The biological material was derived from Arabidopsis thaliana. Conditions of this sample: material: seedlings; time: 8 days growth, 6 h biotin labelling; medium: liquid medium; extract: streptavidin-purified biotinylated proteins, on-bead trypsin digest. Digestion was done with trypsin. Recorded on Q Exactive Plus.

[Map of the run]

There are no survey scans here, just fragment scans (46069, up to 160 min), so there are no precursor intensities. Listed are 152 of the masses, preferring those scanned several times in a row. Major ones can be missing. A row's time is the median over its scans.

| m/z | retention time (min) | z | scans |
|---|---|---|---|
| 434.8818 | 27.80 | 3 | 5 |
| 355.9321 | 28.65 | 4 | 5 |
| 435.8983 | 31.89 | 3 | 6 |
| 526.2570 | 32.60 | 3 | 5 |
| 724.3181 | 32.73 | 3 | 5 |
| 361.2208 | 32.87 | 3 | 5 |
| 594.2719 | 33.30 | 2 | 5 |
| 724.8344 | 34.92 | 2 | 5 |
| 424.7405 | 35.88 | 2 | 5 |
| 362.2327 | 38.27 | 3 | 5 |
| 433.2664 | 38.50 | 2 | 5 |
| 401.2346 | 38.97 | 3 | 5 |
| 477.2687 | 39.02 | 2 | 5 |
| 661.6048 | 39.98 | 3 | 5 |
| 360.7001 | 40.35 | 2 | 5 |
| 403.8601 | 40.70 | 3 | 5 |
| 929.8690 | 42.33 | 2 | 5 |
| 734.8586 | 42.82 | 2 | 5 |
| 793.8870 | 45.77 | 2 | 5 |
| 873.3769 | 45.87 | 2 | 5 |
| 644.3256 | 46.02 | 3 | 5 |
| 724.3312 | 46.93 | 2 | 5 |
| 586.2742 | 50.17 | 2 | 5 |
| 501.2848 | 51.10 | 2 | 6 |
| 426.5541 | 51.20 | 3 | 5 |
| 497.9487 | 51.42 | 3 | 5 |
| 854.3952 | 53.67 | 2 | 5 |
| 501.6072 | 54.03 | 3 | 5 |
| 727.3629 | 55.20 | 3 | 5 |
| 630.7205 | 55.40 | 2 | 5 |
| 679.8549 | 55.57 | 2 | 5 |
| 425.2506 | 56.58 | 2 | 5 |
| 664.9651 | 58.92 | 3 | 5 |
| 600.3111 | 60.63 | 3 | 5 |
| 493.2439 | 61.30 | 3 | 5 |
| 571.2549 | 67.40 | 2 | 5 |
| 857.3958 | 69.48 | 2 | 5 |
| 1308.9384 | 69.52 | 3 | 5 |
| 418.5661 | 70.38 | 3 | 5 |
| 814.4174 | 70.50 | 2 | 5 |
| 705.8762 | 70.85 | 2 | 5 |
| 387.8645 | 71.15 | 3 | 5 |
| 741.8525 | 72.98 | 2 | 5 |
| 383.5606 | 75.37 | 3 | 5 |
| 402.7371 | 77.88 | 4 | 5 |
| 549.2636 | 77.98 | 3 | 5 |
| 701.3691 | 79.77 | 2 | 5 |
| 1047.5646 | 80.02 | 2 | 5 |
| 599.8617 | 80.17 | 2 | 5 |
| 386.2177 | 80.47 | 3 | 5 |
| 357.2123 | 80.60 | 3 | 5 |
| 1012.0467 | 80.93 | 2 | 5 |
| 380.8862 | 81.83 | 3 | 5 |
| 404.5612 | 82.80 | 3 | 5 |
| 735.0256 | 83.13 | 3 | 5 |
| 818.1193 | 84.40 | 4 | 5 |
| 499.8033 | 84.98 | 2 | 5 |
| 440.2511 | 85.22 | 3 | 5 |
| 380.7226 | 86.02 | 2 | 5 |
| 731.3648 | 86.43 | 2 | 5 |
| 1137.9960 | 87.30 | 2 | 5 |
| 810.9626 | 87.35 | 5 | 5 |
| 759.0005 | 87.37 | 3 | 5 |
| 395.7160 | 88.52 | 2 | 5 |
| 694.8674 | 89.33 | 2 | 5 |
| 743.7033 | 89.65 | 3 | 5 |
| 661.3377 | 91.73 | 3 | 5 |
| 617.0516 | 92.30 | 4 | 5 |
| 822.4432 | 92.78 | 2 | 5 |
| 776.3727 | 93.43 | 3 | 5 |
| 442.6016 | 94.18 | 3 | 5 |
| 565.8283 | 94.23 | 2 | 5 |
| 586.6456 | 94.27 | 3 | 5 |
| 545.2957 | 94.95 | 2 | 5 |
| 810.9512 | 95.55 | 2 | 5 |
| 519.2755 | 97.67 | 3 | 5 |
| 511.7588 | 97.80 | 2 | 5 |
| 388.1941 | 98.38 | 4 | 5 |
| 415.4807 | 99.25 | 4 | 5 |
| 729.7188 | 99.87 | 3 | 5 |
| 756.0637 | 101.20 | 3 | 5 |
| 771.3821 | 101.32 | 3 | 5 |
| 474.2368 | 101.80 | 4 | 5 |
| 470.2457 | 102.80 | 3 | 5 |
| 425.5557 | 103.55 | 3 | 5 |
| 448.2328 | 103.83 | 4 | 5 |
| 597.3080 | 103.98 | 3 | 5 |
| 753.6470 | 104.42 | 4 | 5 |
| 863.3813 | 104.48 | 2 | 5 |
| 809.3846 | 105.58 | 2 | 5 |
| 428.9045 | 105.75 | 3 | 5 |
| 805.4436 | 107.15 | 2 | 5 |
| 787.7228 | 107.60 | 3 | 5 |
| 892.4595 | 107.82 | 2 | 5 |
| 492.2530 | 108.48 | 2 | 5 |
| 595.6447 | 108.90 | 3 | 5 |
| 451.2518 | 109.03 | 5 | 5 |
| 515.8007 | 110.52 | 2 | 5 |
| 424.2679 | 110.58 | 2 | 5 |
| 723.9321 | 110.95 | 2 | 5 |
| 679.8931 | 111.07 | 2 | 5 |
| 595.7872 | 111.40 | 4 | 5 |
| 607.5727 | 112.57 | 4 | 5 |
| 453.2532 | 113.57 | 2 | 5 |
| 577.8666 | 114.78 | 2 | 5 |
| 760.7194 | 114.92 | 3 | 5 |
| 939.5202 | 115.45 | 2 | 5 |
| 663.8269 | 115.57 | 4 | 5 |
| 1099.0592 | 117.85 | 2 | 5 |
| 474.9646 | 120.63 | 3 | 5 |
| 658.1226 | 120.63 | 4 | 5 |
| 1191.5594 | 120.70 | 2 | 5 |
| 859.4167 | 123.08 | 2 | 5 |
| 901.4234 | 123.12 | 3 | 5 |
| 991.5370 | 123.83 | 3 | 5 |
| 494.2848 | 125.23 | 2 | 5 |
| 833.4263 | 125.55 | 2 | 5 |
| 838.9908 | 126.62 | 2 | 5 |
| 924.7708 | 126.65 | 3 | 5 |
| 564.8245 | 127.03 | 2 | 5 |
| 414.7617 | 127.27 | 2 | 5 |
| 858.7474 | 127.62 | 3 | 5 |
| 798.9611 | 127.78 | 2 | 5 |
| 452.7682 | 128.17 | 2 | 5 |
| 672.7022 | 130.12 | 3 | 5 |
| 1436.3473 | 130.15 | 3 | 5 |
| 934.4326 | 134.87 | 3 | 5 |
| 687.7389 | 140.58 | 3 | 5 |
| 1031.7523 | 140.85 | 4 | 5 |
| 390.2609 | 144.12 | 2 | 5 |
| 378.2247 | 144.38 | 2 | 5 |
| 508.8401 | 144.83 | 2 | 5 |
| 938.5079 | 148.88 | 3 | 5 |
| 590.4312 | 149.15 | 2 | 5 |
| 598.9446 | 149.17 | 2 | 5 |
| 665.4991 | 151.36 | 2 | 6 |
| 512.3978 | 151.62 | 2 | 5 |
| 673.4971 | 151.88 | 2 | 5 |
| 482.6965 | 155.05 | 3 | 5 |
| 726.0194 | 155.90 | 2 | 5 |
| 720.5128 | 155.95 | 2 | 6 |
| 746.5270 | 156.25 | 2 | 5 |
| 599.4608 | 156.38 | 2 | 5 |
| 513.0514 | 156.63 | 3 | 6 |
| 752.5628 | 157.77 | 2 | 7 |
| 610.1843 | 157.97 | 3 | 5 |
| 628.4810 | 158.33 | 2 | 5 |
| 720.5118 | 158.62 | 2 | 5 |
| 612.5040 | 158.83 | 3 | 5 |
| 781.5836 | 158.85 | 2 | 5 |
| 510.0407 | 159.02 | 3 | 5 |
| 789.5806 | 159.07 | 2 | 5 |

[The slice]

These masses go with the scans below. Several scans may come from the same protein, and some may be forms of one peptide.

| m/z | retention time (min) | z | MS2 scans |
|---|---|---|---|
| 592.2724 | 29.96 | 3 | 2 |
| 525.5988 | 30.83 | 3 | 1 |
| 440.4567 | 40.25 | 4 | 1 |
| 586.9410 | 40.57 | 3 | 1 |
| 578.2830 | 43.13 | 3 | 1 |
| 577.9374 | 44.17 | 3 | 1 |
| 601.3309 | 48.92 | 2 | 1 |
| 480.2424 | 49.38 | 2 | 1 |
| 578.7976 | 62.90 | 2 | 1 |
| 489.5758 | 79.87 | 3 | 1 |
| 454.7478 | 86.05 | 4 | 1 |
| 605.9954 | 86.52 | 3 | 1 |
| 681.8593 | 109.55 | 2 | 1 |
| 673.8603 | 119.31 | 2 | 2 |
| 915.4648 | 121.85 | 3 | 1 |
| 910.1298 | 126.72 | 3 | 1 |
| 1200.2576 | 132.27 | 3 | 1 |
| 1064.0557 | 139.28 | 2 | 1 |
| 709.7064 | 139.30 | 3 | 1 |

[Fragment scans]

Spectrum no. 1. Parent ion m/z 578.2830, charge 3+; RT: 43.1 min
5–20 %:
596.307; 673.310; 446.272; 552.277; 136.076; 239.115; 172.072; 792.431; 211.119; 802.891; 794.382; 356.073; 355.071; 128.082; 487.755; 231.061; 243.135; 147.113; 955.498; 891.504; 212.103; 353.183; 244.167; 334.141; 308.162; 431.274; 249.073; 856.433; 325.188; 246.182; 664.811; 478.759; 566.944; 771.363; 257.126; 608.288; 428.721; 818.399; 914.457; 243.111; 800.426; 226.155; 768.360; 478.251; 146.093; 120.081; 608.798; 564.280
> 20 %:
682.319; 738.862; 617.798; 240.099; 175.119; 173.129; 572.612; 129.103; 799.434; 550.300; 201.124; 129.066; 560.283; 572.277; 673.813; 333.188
ID: QQLEMEREEEQKR
Confidence: 99%
Runners-up: nothing close
Ion assignments: 175.119 -> y1 +R | 431.274 -> y3 +QK | 818.399 -> y6 +EEE | 487.755 -> y7++ +R | 552.277 -> y8++ +E | 617.798 -> y9++ +M | 682.319 -> y10++ +E | 738.862 -> y11++ +L | 802.891 -> y12++ +Q | 257.126 -> b2 +QQ | 608.798 -> y9-H2O++ | 673.310 -> y10-H2O++ | 794.382 -> y12-NH3++ | 239.115 -> b2-H2O | 240.099 -> b2-NH3 | 353.183 -> b3-NH3 | 572.277 -> precursor-H2O+++ | 572.612 -> precursor-NH3+++ | 243.135 -> internal LE | 673.813 -> y10-H2O++ isotope

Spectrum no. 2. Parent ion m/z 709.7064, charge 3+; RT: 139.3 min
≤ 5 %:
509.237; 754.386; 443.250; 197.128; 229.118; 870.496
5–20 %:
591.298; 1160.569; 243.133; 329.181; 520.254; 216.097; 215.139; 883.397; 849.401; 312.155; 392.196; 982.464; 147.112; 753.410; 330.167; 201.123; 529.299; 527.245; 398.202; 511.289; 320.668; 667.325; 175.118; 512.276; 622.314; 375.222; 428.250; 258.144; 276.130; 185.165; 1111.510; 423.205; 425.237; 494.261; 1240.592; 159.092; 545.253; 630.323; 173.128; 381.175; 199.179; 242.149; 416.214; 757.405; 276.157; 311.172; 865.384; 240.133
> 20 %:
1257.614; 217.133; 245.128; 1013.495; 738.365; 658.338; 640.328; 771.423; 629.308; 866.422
ID: IESLSQLVPFFQFSEVEK
Confidence: 99%
Runners-up: nothing close
Ion assignments: 147.112 -> y1 +K | 276.157 -> y2 +E | 375.222 -> y3 +V | 591.298 -> y5 +SE | 738.365 -> y6 +F | 866.422 -> y7 +Q | 1013.495 -> y8 +F | 1160.569 -> y9 +F | 1257.614 -> y10 +P | 629.308 -> y10++ | 243.133 -> b2 +IE | 330.167 -> b3 +S | 443.250 -> b4 +L | 658.338 -> b6 +SQ | 771.423 -> b7 +L | 870.496 -> b8 +V | 258.144 -> y2-H2O | 849.401 -> y7-NH3 | 1240.592 -> y10-NH3 | 312.155 -> b3-H2O | 425.237 -> b4-H2O | 512.276 -> b5-H2O | 640.328 -> b6-H2O | 753.410 -> b7-H2O | 754.386 -> b7-NH3 | 215.139 -> a2 | 173.128 -> internal SL-CO | 197.128 -> internal VP | 201.123 -> internal SL | 216.097 -> internal SQ | 217.133 -> internal PF-CO | 229.118 -> internal EV | 242.149 -> internal QL | 245.128 -> internal PF | 311.172 -> internal LSQ-H2O | 329.181 -> internal LSQ | 392.196 -> internal PFF | 416.214 -> internal SLSQ | 423.205 -> internal FFQ | 428.250 -> internal SQLV | 520.254 -> internal PFFQ | 667.325 -> internal PFFQF

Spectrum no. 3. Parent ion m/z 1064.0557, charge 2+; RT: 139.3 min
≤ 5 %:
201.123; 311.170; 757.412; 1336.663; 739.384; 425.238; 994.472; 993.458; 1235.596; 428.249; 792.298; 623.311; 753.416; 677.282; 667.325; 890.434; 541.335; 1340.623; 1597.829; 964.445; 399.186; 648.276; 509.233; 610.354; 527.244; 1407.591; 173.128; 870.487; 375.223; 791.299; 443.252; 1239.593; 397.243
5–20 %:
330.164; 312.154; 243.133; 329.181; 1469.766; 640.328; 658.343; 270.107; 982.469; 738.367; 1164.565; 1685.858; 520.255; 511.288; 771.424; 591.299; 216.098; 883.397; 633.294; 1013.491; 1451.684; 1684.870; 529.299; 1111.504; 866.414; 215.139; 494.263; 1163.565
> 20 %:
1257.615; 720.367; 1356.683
Same neutral mass as scan 2, in a different charge state and at about the same time. Shared peaks include that scan's b7, b8, y3, y5, y6, y7, y8 and y10.
ID: IESLSQLVPFFQFSEVEK
Confidence: 99%
Runners-up: nothing close
Ion assignments: 375.223 -> y3 +VEK | 591.299 -> y5 +SE | 738.367 -> y6 +F | 866.414 -> y7 +Q | 1013.491 -> y8 +F | 1257.615 -> y10 +PF | 1356.683 -> y11 +V | 1469.766 -> y12 +L | 1597.829 -> y13 +Q | 1684.870 -> y14 +S | 243.133 -> b2 +IE | 330.164 -> b3 +S | 443.252 -> b4 +L | 658.343 -> b6 +SQ | 771.424 -> b7 +L | 870.487 -> b8 +V | 1239.593 -> y10-H2O | 312.154 -> b3-H2O | 425.238 -> b4-H2O | 640.328 -> b6-H2O | 753.416 -> b7-H2O | 215.139 -> a2 | 173.128 -> internal SL-CO | 201.123 -> internal SL | 216.098 -> internal SQ | 311.170 -> internal LSQ-H2O | 329.181 -> internal LSQ | 428.249 -> internal SQLV | 520.255 -> internal PFFQ | 667.325 -> internal PFFQF

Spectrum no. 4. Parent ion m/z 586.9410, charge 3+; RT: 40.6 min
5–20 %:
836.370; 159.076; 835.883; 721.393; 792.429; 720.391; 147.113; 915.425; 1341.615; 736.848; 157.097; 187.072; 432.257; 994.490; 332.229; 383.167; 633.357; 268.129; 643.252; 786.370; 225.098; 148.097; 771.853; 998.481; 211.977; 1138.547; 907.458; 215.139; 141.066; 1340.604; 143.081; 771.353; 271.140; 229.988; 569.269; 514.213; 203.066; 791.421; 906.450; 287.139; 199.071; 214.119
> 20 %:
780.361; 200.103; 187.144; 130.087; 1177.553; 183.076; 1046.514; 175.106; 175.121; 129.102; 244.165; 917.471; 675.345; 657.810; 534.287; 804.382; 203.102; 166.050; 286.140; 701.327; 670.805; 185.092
ID: AQSASHMELENEKER
Confidence: 99%
Runners-up: nothing close
Ion assignments: 175.121 -> y1 +R | 432.257 -> y3 +KE | 675.345 -> y5 +NE | 804.382 -> y6 +E | 917.471 -> y7 +L | 1046.514 -> y8 +E | 1177.553 -> y9 +M | 657.810 -> y10++ +H | 701.327 -> y11++ +S | 736.848 -> y12++ +A | 780.361 -> y13++ +S | 200.103 -> b2 +AQ | 287.139 -> b3 +S | 786.370 -> y6-H2O | 771.353 -> y13-H2O++ | 771.853 -> y13-NH3++ | 835.883 -> y14-NH3++ | 183.076 -> b2-NH3 | 141.066 -> internal SA-H2O | 159.076 -> internal SA | 225.098 -> internal SH | 383.167 -> internal SASH

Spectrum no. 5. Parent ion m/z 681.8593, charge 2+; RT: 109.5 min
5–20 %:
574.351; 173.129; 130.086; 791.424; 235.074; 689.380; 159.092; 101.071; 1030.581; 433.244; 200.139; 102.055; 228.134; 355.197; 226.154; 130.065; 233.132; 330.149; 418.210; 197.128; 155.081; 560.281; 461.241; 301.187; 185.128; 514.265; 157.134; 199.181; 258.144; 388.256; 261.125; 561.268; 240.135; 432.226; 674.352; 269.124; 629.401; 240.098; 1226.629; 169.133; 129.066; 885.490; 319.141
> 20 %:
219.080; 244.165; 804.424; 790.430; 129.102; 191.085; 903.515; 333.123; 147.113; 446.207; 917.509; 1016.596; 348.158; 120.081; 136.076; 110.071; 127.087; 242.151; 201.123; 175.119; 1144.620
ID: M[Oxidation]ANLIGFNLEPK
Confidence: 99%
Runners-up: nothing close
Ion assignments: 147.113 -> y1 +K | 244.165 -> y2 +P | 804.424 -> y7 | 917.509 -> y8 +I | 219.080 -> b2 +M[Oxidation]A | 333.123 -> b3 +N | 446.207 -> b4 +L | 129.102 -> y1-H2O | 130.086 -> y1-NH3 | 226.154 -> y2-H2O | 355.197 -> y3-H2O | 155.081 -> b2-CH4SO | 269.124 -> b3-CH4SO | 191.085 -> a2 | 418.210 -> a4 | 319.141 -> internal GFN | 432.226 -> internal IGFN | 102.055 -> E immonium | 120.081 -> F immonium

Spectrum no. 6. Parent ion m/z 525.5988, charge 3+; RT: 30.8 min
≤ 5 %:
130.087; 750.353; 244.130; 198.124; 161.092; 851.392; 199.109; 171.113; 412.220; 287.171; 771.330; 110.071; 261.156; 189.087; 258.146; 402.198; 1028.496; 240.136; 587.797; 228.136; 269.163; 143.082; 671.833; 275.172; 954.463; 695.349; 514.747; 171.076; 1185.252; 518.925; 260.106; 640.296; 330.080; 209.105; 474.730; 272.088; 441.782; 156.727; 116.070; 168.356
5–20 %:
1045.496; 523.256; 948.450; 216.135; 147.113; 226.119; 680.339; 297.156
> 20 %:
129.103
ID: SKADKPPTSEQMQK
Confidence: 99%
Runners-up: nothing close
Ion assignments: 147.113 -> y1 +K | 275.172 -> y2 +Q | 750.353 -> y6 | 851.392 -> y7 +T | 948.450 -> y8 +P | 474.730 -> y8++ | 1045.496 -> y9 +P | 523.256 -> y9++ | 680.339 -> y12++ +ADK | 216.135 -> b2 +SK | 287.171 -> b3 +A | 402.198 -> b4 +D | 129.103 -> y1-H2O | 130.087 -> y1-NH3 | 258.146 -> y2-NH3 | 514.747 -> y9-NH3++ | 198.124 -> b2-H2O | 199.109 -> b2-NH3 | 269.163 -> b3-H2O | 412.220 -> internal ADKP | 640.296 -> internal PPTSEQ

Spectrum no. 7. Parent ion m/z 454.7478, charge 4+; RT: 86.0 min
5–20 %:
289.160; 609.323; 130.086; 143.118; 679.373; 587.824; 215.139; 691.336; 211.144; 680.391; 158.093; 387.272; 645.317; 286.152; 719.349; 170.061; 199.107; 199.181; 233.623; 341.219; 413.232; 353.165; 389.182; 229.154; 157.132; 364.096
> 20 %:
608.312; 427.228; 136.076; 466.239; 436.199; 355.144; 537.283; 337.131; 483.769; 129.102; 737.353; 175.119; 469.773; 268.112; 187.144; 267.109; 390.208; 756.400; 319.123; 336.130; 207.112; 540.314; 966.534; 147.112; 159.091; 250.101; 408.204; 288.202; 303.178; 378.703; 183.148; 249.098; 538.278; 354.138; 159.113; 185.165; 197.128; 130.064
ID: AKREEAAPLIEAAYQR
Confidence: 99%
Runners-up: nothing close
Ion assignments: 175.119 -> y1 +R | 303.178 -> y2 +Q | 466.239 -> y3 +Y | 233.623 -> y3++ | 537.283 -> y4 +A | 608.312 -> y5 +A | 737.353 -> y6 +E | 756.400 -> b7 | 378.703 -> b7++ | 427.228 -> b8++ +P | 966.534 -> b9 +L | 483.769 -> b9++ | 540.314 -> b10++ +I | 158.093 -> y1-NH3 | 286.152 -> y2-NH3 | 719.349 -> y6-H2O | 136.076 -> Y immonium

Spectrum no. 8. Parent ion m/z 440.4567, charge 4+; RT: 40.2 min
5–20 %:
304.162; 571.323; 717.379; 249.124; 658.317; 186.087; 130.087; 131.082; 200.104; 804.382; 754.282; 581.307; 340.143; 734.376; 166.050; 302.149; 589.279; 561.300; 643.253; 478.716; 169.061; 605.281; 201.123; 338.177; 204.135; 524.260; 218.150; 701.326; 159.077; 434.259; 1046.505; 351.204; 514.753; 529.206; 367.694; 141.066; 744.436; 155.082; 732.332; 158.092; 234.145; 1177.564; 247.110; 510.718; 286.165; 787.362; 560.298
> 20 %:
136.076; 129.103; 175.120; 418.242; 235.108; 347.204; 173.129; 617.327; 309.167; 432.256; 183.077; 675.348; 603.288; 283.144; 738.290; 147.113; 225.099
The same neutral mass as scan 4, in a different charge state and at about the same time. The peaks in common include that scan's b2, y1, y3, y5, y6, y8, y9 and y11++.
ID: AQSASHMELENEKER
Confidence: 99%
Runners-up: nothing close
Ion assignments: 175.120 -> y1 +R | 304.162 -> y2 +E | 432.256 -> y3 +K | 561.300 -> y4 +E | 675.348 -> y5 +N | 338.177 -> y5++ | 804.382 -> y6 +E | 1046.505 -> y8 +EL | 1177.564 -> y9 +M | 589.279 -> y9++ | 701.326 -> y11++ +SH | 200.104 -> b2 +AQ | 158.092 -> y1-NH3 | 658.317 -> y5-NH3 | 787.362 -> y6-NH3 | 514.753 -> y8-H2O++ | 183.077 -> b2-NH3
Probably co-isolated: MAHPDGEYATAR, charge 3, m/z 440.20; its peaks: 340.143 -> b3 | 347.204 -> y3 | 418.242 -> y4 | 581.307 -> y5 | 738.290 -> b7

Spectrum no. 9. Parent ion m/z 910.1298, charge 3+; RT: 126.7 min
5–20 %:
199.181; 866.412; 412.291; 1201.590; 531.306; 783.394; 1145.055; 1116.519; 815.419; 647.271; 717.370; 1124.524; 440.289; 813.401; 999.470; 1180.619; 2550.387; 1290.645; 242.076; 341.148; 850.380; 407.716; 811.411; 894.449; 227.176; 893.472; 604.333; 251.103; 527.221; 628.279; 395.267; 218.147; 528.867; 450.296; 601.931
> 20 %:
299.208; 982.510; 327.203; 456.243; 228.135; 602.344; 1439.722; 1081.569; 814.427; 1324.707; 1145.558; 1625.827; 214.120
ID: IGGVIGYDNTLWN[Deamidated]GSVVAPPDAPMRK
Confidence: 99%
Runners-up: nothing close
Ion assignments: 531.306 -> y4 | 602.344 -> y5 +A | 717.370 -> y6 +D | 814.427 -> y7 +P | 407.716 -> y7++ | 456.243 -> y8++ +P | 982.510 -> y9 +A | 1081.569 -> y10 +V | 1324.707 -> y13 +GSV | 1439.722 -> y14 +N[Deamidated] | 1625.827 -> y15 +W | 813.401 -> y15++ | 1145.055 -> y21++ | 1201.590 -> y22++ +I | 228.135 -> b3 +IGG | 327.203 -> b4 +V | 440.289 -> b5 +I | 893.472 -> y8-H2O | 894.449 -> y8-NH3 | 299.208 -> a4 | 412.291 -> a5 | 214.120 -> internal GGV | 1145.558 -> y21++ isotope

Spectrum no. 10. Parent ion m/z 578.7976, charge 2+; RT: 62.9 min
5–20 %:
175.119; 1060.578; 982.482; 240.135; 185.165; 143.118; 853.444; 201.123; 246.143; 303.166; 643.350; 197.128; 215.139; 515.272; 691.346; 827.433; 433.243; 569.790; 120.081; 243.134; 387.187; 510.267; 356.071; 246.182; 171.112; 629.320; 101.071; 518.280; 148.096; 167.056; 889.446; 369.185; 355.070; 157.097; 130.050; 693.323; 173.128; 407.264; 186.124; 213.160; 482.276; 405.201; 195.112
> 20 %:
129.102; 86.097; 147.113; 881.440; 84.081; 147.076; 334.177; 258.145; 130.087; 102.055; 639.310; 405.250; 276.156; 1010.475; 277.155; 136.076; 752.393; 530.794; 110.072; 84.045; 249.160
ID: [Gln->pyro-Glu]-QREIELEEK
Confidence: 99%
Runners-up: nothing close
Ion assignments: 147.113 -> y1 +K | 276.156 -> y2 +E | 405.201 -> y3 +E | 518.280 -> y4 +L | 889.446 -> y7 +EIE | 510.267 -> b4 | 639.310 -> b5 +E | 752.393 -> b6 +L | 881.440 -> b7 +E | 1010.475 -> b8 +E | 129.102 -> y1-H2O | 130.087 -> y1-NH3 | 258.145 -> y2-H2O | 387.187 -> y3-H2O | 629.320 -> y5-H2O | 84.045 -> a1 | 369.185 -> a3 | 482.276 -> a4 | 853.444 -> a7 | 982.482 -> a8 | 569.790 -> precursor-H2O++ | 84.081 -> K-NH3 immonium | 86.097 -> L/I immonium | 101.071 -> Q immonium | 102.055 -> E immonium

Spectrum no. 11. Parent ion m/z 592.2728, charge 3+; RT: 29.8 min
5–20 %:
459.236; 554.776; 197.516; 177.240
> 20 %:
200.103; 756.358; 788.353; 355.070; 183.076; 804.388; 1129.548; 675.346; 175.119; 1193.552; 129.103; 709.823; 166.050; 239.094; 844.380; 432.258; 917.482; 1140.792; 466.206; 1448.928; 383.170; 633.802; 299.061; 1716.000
Relative to scan 4, the neutral mass is about 16.00 Da heavier. Shared peaks include that scan's b2, y1, y3, y5, y6 and y7. Shifted by that mass, divided by the ion's charge: scan 4's y9 to 1193.552, y13++ to 788.353.
ID: AQSASHM[Oxidation]ELENEKER
Confidence: 99%
Runners-up: nothing close
Ion assignments: 175.119 -> y1 +R | 432.258 -> y3 +KE | 675.346 -> y5 +NE | 804.388 -> y6 +E | 917.482 -> y7 +L | 459.236 -> y7++ | 1193.552 -> y9 +M[Oxidation]E | 788.353 -> y13++ | 200.103 -> b2 +AQ | 1129.548 -> y9-CH4SO | 756.358 -> y13-CH4SO++ | 183.076 -> b2-NH3 | 383.170 -> internal SASH

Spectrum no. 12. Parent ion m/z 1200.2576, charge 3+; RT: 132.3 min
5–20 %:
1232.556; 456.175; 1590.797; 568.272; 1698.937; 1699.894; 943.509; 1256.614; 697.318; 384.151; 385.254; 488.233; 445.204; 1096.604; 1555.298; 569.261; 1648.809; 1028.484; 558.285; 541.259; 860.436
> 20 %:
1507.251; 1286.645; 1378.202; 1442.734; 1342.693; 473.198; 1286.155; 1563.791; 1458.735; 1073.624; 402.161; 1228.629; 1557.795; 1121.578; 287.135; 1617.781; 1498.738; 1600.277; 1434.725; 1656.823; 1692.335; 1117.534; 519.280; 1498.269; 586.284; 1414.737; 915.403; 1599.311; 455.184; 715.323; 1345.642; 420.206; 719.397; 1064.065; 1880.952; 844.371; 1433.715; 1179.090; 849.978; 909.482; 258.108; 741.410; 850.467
ID: SQADALEEALDVDDLEADRKPEDLQLSIVSGEK
Confidence: 99%
Runners-up: nothing close
Ion assignments: 420.206 -> y4 | 519.280 -> y5 +V | 719.397 -> y7 +SI | 1073.624 -> y10 +LQL | 1414.737 -> y13 +PED | 1698.937 -> y15 +RK | 849.978 -> y15++ | 1064.065 -> y19++ | 1121.578 -> y20++ +D | 1179.090 -> y21++ +D | 1228.629 -> y22++ +V | 1286.155 -> y23++ +D | 1342.693 -> y24++ +L | 1378.202 -> y25++ +A | 1442.734 -> y26++ +E | 1507.251 -> y27++ +E | 1563.791 -> y28++ +L | 1599.311 -> y29++ +A | 1656.823 -> y30++ +D | 1692.335 -> y31++ +A | 287.135 -> b3 +SQA | 402.161 -> b4 +D | 473.198 -> b5 +A | 586.284 -> b6 +L | 715.323 -> b7 +E | 844.371 -> b8 +E | 915.403 -> b9 +A | 1028.484 -> b10 +L | 943.509 -> y9-NH3 | 1433.715 -> y26-H2O++ | 1498.269 -> y27-H2O++ | 1498.738 -> y27-NH3++ | 1555.298 -> y28-NH3++ | 1590.797 -> y29-NH3++ | 384.151 -> b4-H2O | 455.184 -> b5-H2O | 456.175 -> b5-NH3 | 568.272 -> b6-H2O | 569.261 -> b6-NH3 | 697.318 -> b7-H2O | 445.204 -> a5 | 558.285 -> a6 | 258.108 -> internal ADA

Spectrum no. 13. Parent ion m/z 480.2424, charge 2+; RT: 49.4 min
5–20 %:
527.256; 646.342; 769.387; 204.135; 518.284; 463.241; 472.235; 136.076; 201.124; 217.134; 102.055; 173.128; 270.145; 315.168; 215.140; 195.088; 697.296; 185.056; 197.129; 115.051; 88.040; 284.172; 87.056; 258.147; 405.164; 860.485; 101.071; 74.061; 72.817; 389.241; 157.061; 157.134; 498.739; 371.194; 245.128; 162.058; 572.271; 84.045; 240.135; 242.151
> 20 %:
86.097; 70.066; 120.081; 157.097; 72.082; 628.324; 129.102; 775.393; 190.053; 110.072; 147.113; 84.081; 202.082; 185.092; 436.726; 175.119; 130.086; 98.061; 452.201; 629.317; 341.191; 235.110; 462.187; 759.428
ID: SPFGVMHGK
Confidence: 99%
Runners-up: nothing close
Ion assignments: 147.113 -> y1 +K | 204.135 -> y2 +G | 341.191 -> y3 +H | 472.235 -> y4 +M | 628.324 -> y6 +GV | 775.393 -> y7 +F | 436.726 -> y8++ +P | 185.092 -> b2 +SP | 129.102 -> y1-H2O | 130.086 -> y1-NH3 | 157.097 -> a2 | 195.088 -> internal HG | 217.134 -> internal PF-CO | 245.128 -> internal PF | 70.066 -> P immonium | 72.082 -> V immonium | 84.081 -> K-NH3 immonium | 110.072 -> H immonium | 120.081 -> F immonium
Probably co-isolated: SNLQELEK, charge 2, m/z 480.75; its peaks: 202.082 -> b2 | 315.168 -> b3 | 389.241 -> y3 | 518.284 -> y4 | 572.271 -> b5 | 646.342 -> y5 | 759.428 -> y6

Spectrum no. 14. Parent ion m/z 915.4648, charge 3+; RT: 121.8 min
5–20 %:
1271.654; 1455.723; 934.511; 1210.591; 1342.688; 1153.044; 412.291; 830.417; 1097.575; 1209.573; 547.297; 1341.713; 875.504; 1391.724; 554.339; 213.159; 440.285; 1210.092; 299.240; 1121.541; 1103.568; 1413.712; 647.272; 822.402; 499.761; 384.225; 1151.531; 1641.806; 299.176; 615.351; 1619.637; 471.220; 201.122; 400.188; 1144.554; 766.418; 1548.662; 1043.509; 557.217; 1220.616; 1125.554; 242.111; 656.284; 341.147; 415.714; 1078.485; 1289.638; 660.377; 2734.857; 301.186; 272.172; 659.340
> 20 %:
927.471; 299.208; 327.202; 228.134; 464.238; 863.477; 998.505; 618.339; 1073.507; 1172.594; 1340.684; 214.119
Compared with scan 9, the neutral mass is about 16.01 Da heavier. Shared peaks include that scan's b3, b4 and b5. Moved by the same mass, divided by the ion's charge: scan 9's y5 to 618.339, y7 to 830.417, y7++ to 415.714, y8++ to 464.238, y9 to 998.505.
ID: IGGVIGYDNTLWN[Deamidated]GSVVAPPDAPM[Oxidation]RK
Confidence: 98%
Runners-up: nothing close
Ion assignments: 547.297 -> y4 | 618.339 -> y5 +A | 830.417 -> y7 +PD | 415.714 -> y7++ | 927.471 -> y8 +P | 464.238 -> y8++ | 998.505 -> y9 +A | 499.761 -> y9++ | 1097.575 -> y10 +V | 1340.684 -> y13 +GSV | 1455.723 -> y14 +N[Deamidated] | 1641.806 -> y15 +W | 1153.044 -> y21++ | 228.134 -> b3 +IGG | 327.202 -> b4 +V | 440.285 -> b5 +I | 660.377 -> b7 +GY | 1103.568 -> b11 | 1289.638 -> b12 +W | 554.339 -> y5-CH4SO | 766.418 -> y7-CH4SO | 863.477 -> y8-CH4SO | 934.511 -> y9-CH4SO | 1391.724 -> y14-CH4SO | 1271.654 -> b12-H2O | 299.208 -> a4 | 412.291 -> a5 | 213.159 -> internal VI | 214.119 -> internal GGV

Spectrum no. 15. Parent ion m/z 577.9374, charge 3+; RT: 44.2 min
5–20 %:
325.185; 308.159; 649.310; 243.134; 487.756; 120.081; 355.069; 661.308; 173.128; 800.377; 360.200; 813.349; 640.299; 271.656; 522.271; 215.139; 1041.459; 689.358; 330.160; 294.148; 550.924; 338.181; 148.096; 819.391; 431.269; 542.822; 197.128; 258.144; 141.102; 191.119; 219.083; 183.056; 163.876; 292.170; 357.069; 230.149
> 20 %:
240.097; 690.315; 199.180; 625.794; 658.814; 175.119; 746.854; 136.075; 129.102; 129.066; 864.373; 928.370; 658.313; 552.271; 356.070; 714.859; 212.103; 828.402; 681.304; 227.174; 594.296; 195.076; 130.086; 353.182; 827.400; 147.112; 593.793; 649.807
Compared with scan 1, the neutral mass is about 1.04 Da lighter. The peaks in common include that scan's y1, y3, y7++ and y8++.
ID: [Gln->pyro-Glu]-QQLEM[Oxidation]EREEEQKR
Confidence: 99%
Runners-up: nothing close
Ion assignments: 175.119 -> y1 +R | 431.269 -> y3 +QK | 689.358 -> y5 +EE | 487.756 -> y7++ +RE | 552.271 -> y8++ +E | 625.794 -> y9++ +M[Oxidation] | 690.315 -> y10++ +E | 746.854 -> y11++ +L | 240.097 -> b2 +[Gln->pyro-Glu]-QQ | 353.182 -> b3 +L | 271.656 -> y4-H2O++ | 593.793 -> y9-CH4SO++ | 658.313 -> y10-CH4SO++ | 681.304 -> y10-H2O++ | 714.859 -> y11-CH4SO++ | 212.103 -> a2 | 325.185 -> a3 | 594.296 -> y9-CH4SO++ isotope | 658.814 -> y10-CH4SO++ isotope

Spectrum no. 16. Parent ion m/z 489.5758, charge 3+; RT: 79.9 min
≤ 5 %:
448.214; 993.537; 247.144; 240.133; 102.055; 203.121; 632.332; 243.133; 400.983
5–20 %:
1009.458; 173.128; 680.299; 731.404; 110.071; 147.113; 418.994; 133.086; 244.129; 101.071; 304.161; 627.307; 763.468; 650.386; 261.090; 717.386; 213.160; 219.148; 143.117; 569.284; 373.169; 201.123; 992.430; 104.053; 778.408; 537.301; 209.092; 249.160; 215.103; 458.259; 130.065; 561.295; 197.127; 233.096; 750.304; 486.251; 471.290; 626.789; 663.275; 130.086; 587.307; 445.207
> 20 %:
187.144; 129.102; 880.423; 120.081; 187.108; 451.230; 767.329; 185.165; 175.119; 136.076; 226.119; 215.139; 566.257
ID: TLDKELSNDFER
Confidence: 99%
Runners-up: nothing close
Ion assignments: 175.119 -> y1 +R | 304.161 -> y2 +E | 451.230 -> y3 +F | 226.119 -> y3++ | 566.257 -> y4 +D | 680.299 -> y5 +N | 767.329 -> y6 +S | 880.423 -> y7 +L | 1009.458 -> y8 +E | 569.284 -> y9++ +K | 626.789 -> y10++ +D | 215.139 -> b2 +TL | 458.259 -> b4 +DK | 587.307 -> b5 +E | 663.275 -> y5-NH3 | 750.304 -> y6-NH3 | 992.430 -> y8-NH3 | 197.127 -> b2-H2O | 187.144 -> a2 | 173.128 -> internal LS-CO | 201.123 -> internal LS | 243.133 -> internal EL | 244.129 -> internal DK | 373.169 -> internal DKE | 102.055 -> E immonium | 120.081 -> F immonium

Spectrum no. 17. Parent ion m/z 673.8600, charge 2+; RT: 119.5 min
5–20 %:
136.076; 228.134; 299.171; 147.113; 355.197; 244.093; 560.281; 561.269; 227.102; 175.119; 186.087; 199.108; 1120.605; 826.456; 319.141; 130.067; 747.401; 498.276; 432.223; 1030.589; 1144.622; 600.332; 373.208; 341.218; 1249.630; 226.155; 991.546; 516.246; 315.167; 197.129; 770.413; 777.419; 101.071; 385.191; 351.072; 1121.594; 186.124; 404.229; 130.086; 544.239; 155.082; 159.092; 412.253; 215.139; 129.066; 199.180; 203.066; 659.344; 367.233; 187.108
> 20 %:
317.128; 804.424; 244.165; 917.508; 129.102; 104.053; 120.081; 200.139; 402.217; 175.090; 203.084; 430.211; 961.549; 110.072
Compared with scan 5, the neutral mass is about 16.00 Da lighter. Recurring here: scan 5's y1, y2, y7 and y8. Moved by the same mass: scan 5's b2 to 203.084, b3 to 317.128, b4 to 430.211.
ID: MANLIGFNLEPK
Confidence: 99%
Runners-up: nothing close
Ion assignments: 147.113 -> y1 +K | 244.165 -> y2 +P | 373.208 -> y3 +E | 600.332 -> y5 +NL | 747.401 -> y6 +F | 804.424 -> y7 +G | 917.508 -> y8 +I | 1030.589 -> y9 +L | 203.084 -> b2 +MA | 317.128 -> b3 +N | 430.211 -> b4 +L | 129.102 -> y1-H2O | 130.086 -> y1-NH3 | 226.155 -> y2-H2O | 355.197 -> y3-H2O | 175.090 -> a2 | 402.217 -> a4 | 186.087 -> internal AN | 199.108 -> internal EP-CO | 200.139 -> internal NL-CO | 227.102 -> internal EP | 228.134 -> internal NL | 299.171 -> internal ANL | 319.141 -> internal GFN | 341.218 -> internal NLI | 412.253 -> internal ANLI | 432.223 -> internal IGFN | 104.053 -> M immonium | 120.081 -> F immonium

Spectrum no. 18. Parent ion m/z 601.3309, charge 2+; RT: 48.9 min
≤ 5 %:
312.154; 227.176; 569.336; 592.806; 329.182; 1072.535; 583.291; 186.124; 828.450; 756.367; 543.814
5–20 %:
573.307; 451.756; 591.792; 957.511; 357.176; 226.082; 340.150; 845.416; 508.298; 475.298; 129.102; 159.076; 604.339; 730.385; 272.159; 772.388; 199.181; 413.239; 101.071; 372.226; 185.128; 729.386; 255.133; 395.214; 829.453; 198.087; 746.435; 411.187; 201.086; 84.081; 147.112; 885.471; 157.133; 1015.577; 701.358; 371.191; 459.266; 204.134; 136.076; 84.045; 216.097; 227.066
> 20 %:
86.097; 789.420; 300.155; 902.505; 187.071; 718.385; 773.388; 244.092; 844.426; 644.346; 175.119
ID: DALLANEATKR
Confidence: 99%
Runners-up: nothing close
Ion assignments: 175.119 -> y1 +R | 475.298 -> y4 +ATK | 604.339 -> y5 +E | 718.385 -> y6 +N | 789.420 -> y7 +A | 395.214 -> y7++ | 902.505 -> y8 +L | 451.756 -> y8++ | 508.298 -> y9++ +L | 543.814 -> y10++ +A | 187.071 -> b2 +DA | 300.155 -> b3 +L | 413.239 -> b4 +L | 701.358 -> y6-NH3 | 772.388 -> y7-NH3 | 885.471 -> y8-NH3 | 159.076 -> a2 | 272.159 -> a3 | 157.133 -> internal AL-CO | 185.128 -> internal AL | 199.181 -> internal LL-CO | 201.086 -> internal EA | 227.176 -> internal LL | 84.045 -> E-H2O immonium | 84.081 -> K-NH3 immonium | 86.097 -> L/I immonium
Probably co-isolated: QDLAEANANVR, charge 2, m/z 600.80; its peaks: 244.092 -> b2 | 357.176 -> b3 | 459.266 -> y4 | 573.307 -> y5 | 644.346 -> y6 | 773.388 -> y7 | 844.426 -> y8 | 957.511 -> y9 | 1072.535 -> y10

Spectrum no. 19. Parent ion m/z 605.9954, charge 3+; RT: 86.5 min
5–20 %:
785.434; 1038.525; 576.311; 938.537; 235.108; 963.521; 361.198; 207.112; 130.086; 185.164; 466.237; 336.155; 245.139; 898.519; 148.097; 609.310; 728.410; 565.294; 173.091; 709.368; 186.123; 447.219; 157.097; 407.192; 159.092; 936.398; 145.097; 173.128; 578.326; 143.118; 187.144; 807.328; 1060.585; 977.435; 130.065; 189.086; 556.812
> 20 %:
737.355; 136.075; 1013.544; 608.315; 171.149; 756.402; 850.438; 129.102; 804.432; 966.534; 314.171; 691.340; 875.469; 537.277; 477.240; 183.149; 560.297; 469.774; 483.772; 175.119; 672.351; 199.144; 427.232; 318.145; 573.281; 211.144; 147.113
The same neutral mass as scan 7, in a different charge state and at about the same time. Recurring here: scan 7's b8++, b9, b9++, y1, y3, y4, y5 and y6.
ID: AKREEAAPLIEAAYQR
Confidence: 99%
Runners-up: nothing close
Ion assignments: 175.119 -> y1 +R | 466.237 -> y3 +YQ | 537.277 -> y4 +A | 608.315 -> y5 +A | 737.355 -> y6 +E | 850.438 -> y7 +I | 963.521 -> y8 +L | 1060.585 -> y9 +P | 756.402 -> b7 | 427.232 -> b8++ +P | 966.534 -> b9 +L | 483.772 -> b9++ | 938.537 -> a9 | 136.075 -> Y immonium
Probably co-isolated: VVDLIVHMSKA, charge 2, m/z 606.34; its peaks: 199.144 -> b2 | 314.171 -> b3 | 573.281 -> y5 | 672.351 -> y6 | 785.434 -> y7 | 898.519 -> y8 | 1013.544 -> y9

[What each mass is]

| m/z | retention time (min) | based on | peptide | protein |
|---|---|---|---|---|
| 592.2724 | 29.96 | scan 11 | AQSASHM[Oxidation]ELENEKER | TIF3A1 |
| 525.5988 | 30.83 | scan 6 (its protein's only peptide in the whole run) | SKADKPPTSEQMQK | SMP-LTD domain-containing protein (A0A5S9WTY4) (rests on one peptide) |
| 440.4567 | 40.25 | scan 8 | AQSASHMELENEKER | TIF3A1 |
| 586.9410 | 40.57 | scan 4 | AQSASHMELENEKER | TIF3A1 |
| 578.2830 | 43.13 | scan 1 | QQLEMEREEEQKR | TIF3A1 |
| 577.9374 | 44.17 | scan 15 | [Gln->pyro-Glu]-QQLEM[Oxidation]EREEEQKR | TIF3A1 |
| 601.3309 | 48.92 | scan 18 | DALLANEATKR | ANN1 |
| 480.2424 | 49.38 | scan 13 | SPFGVMHGK | ASB1 (or a close relative) |
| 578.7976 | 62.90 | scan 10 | [Gln->pyro-Glu]-QREIELEEK | TIF3A1 |
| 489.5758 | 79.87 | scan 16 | TLDKELSNDFER | ANN1 |
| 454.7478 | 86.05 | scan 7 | AKREEAAPLIEAAYQR | TIF3A1 |
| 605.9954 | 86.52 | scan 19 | AKREEAAPLIEAAYQR | TIF3A1 |
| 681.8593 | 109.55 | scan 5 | M[Oxidation]ANLIGFNLEPK | TIF3A1 |
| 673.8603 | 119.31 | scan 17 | MANLIGFNLEPK | TIF3A1 |
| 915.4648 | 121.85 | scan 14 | IGGVIGYDNTLWN[Deamidated]GSVVAPPDAPM[Oxidation]RK | CCOAOMT1 |
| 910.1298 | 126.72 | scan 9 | IGGVIGYDNTLWN[Deamidated]GSVVAPPDAPMRK | CCOAOMT1 |
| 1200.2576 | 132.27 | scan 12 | SQADALEEALDVDDLEADRKPEDLQLSIVSGEK | TIF3A1 |
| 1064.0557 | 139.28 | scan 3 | IESLSQLVPFFQFSEVEK | TIF3A1 |
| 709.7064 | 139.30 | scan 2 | IESLSQLVPFFQFSEVEK | TIF3A1 |

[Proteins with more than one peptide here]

- Scans 1, 2, 3, 4, 5, 7, 8, 10, 11, 12, 15, 17 and 19: 7 peptides of Eukaryotic translation initiation factor 3 subunit A (TIF3A1, Q9LD55). These scans cover residues 105-137, 336-350, 354-365, 467-484, 581-593, 694-709 and 842-850 of its 987 residues.
- Scans 16 and 18: 2 peptides of Annexin D1 (ANN1, Q9SYT0). These scans cover residues 64-75 and 88-98 of its 317 residues.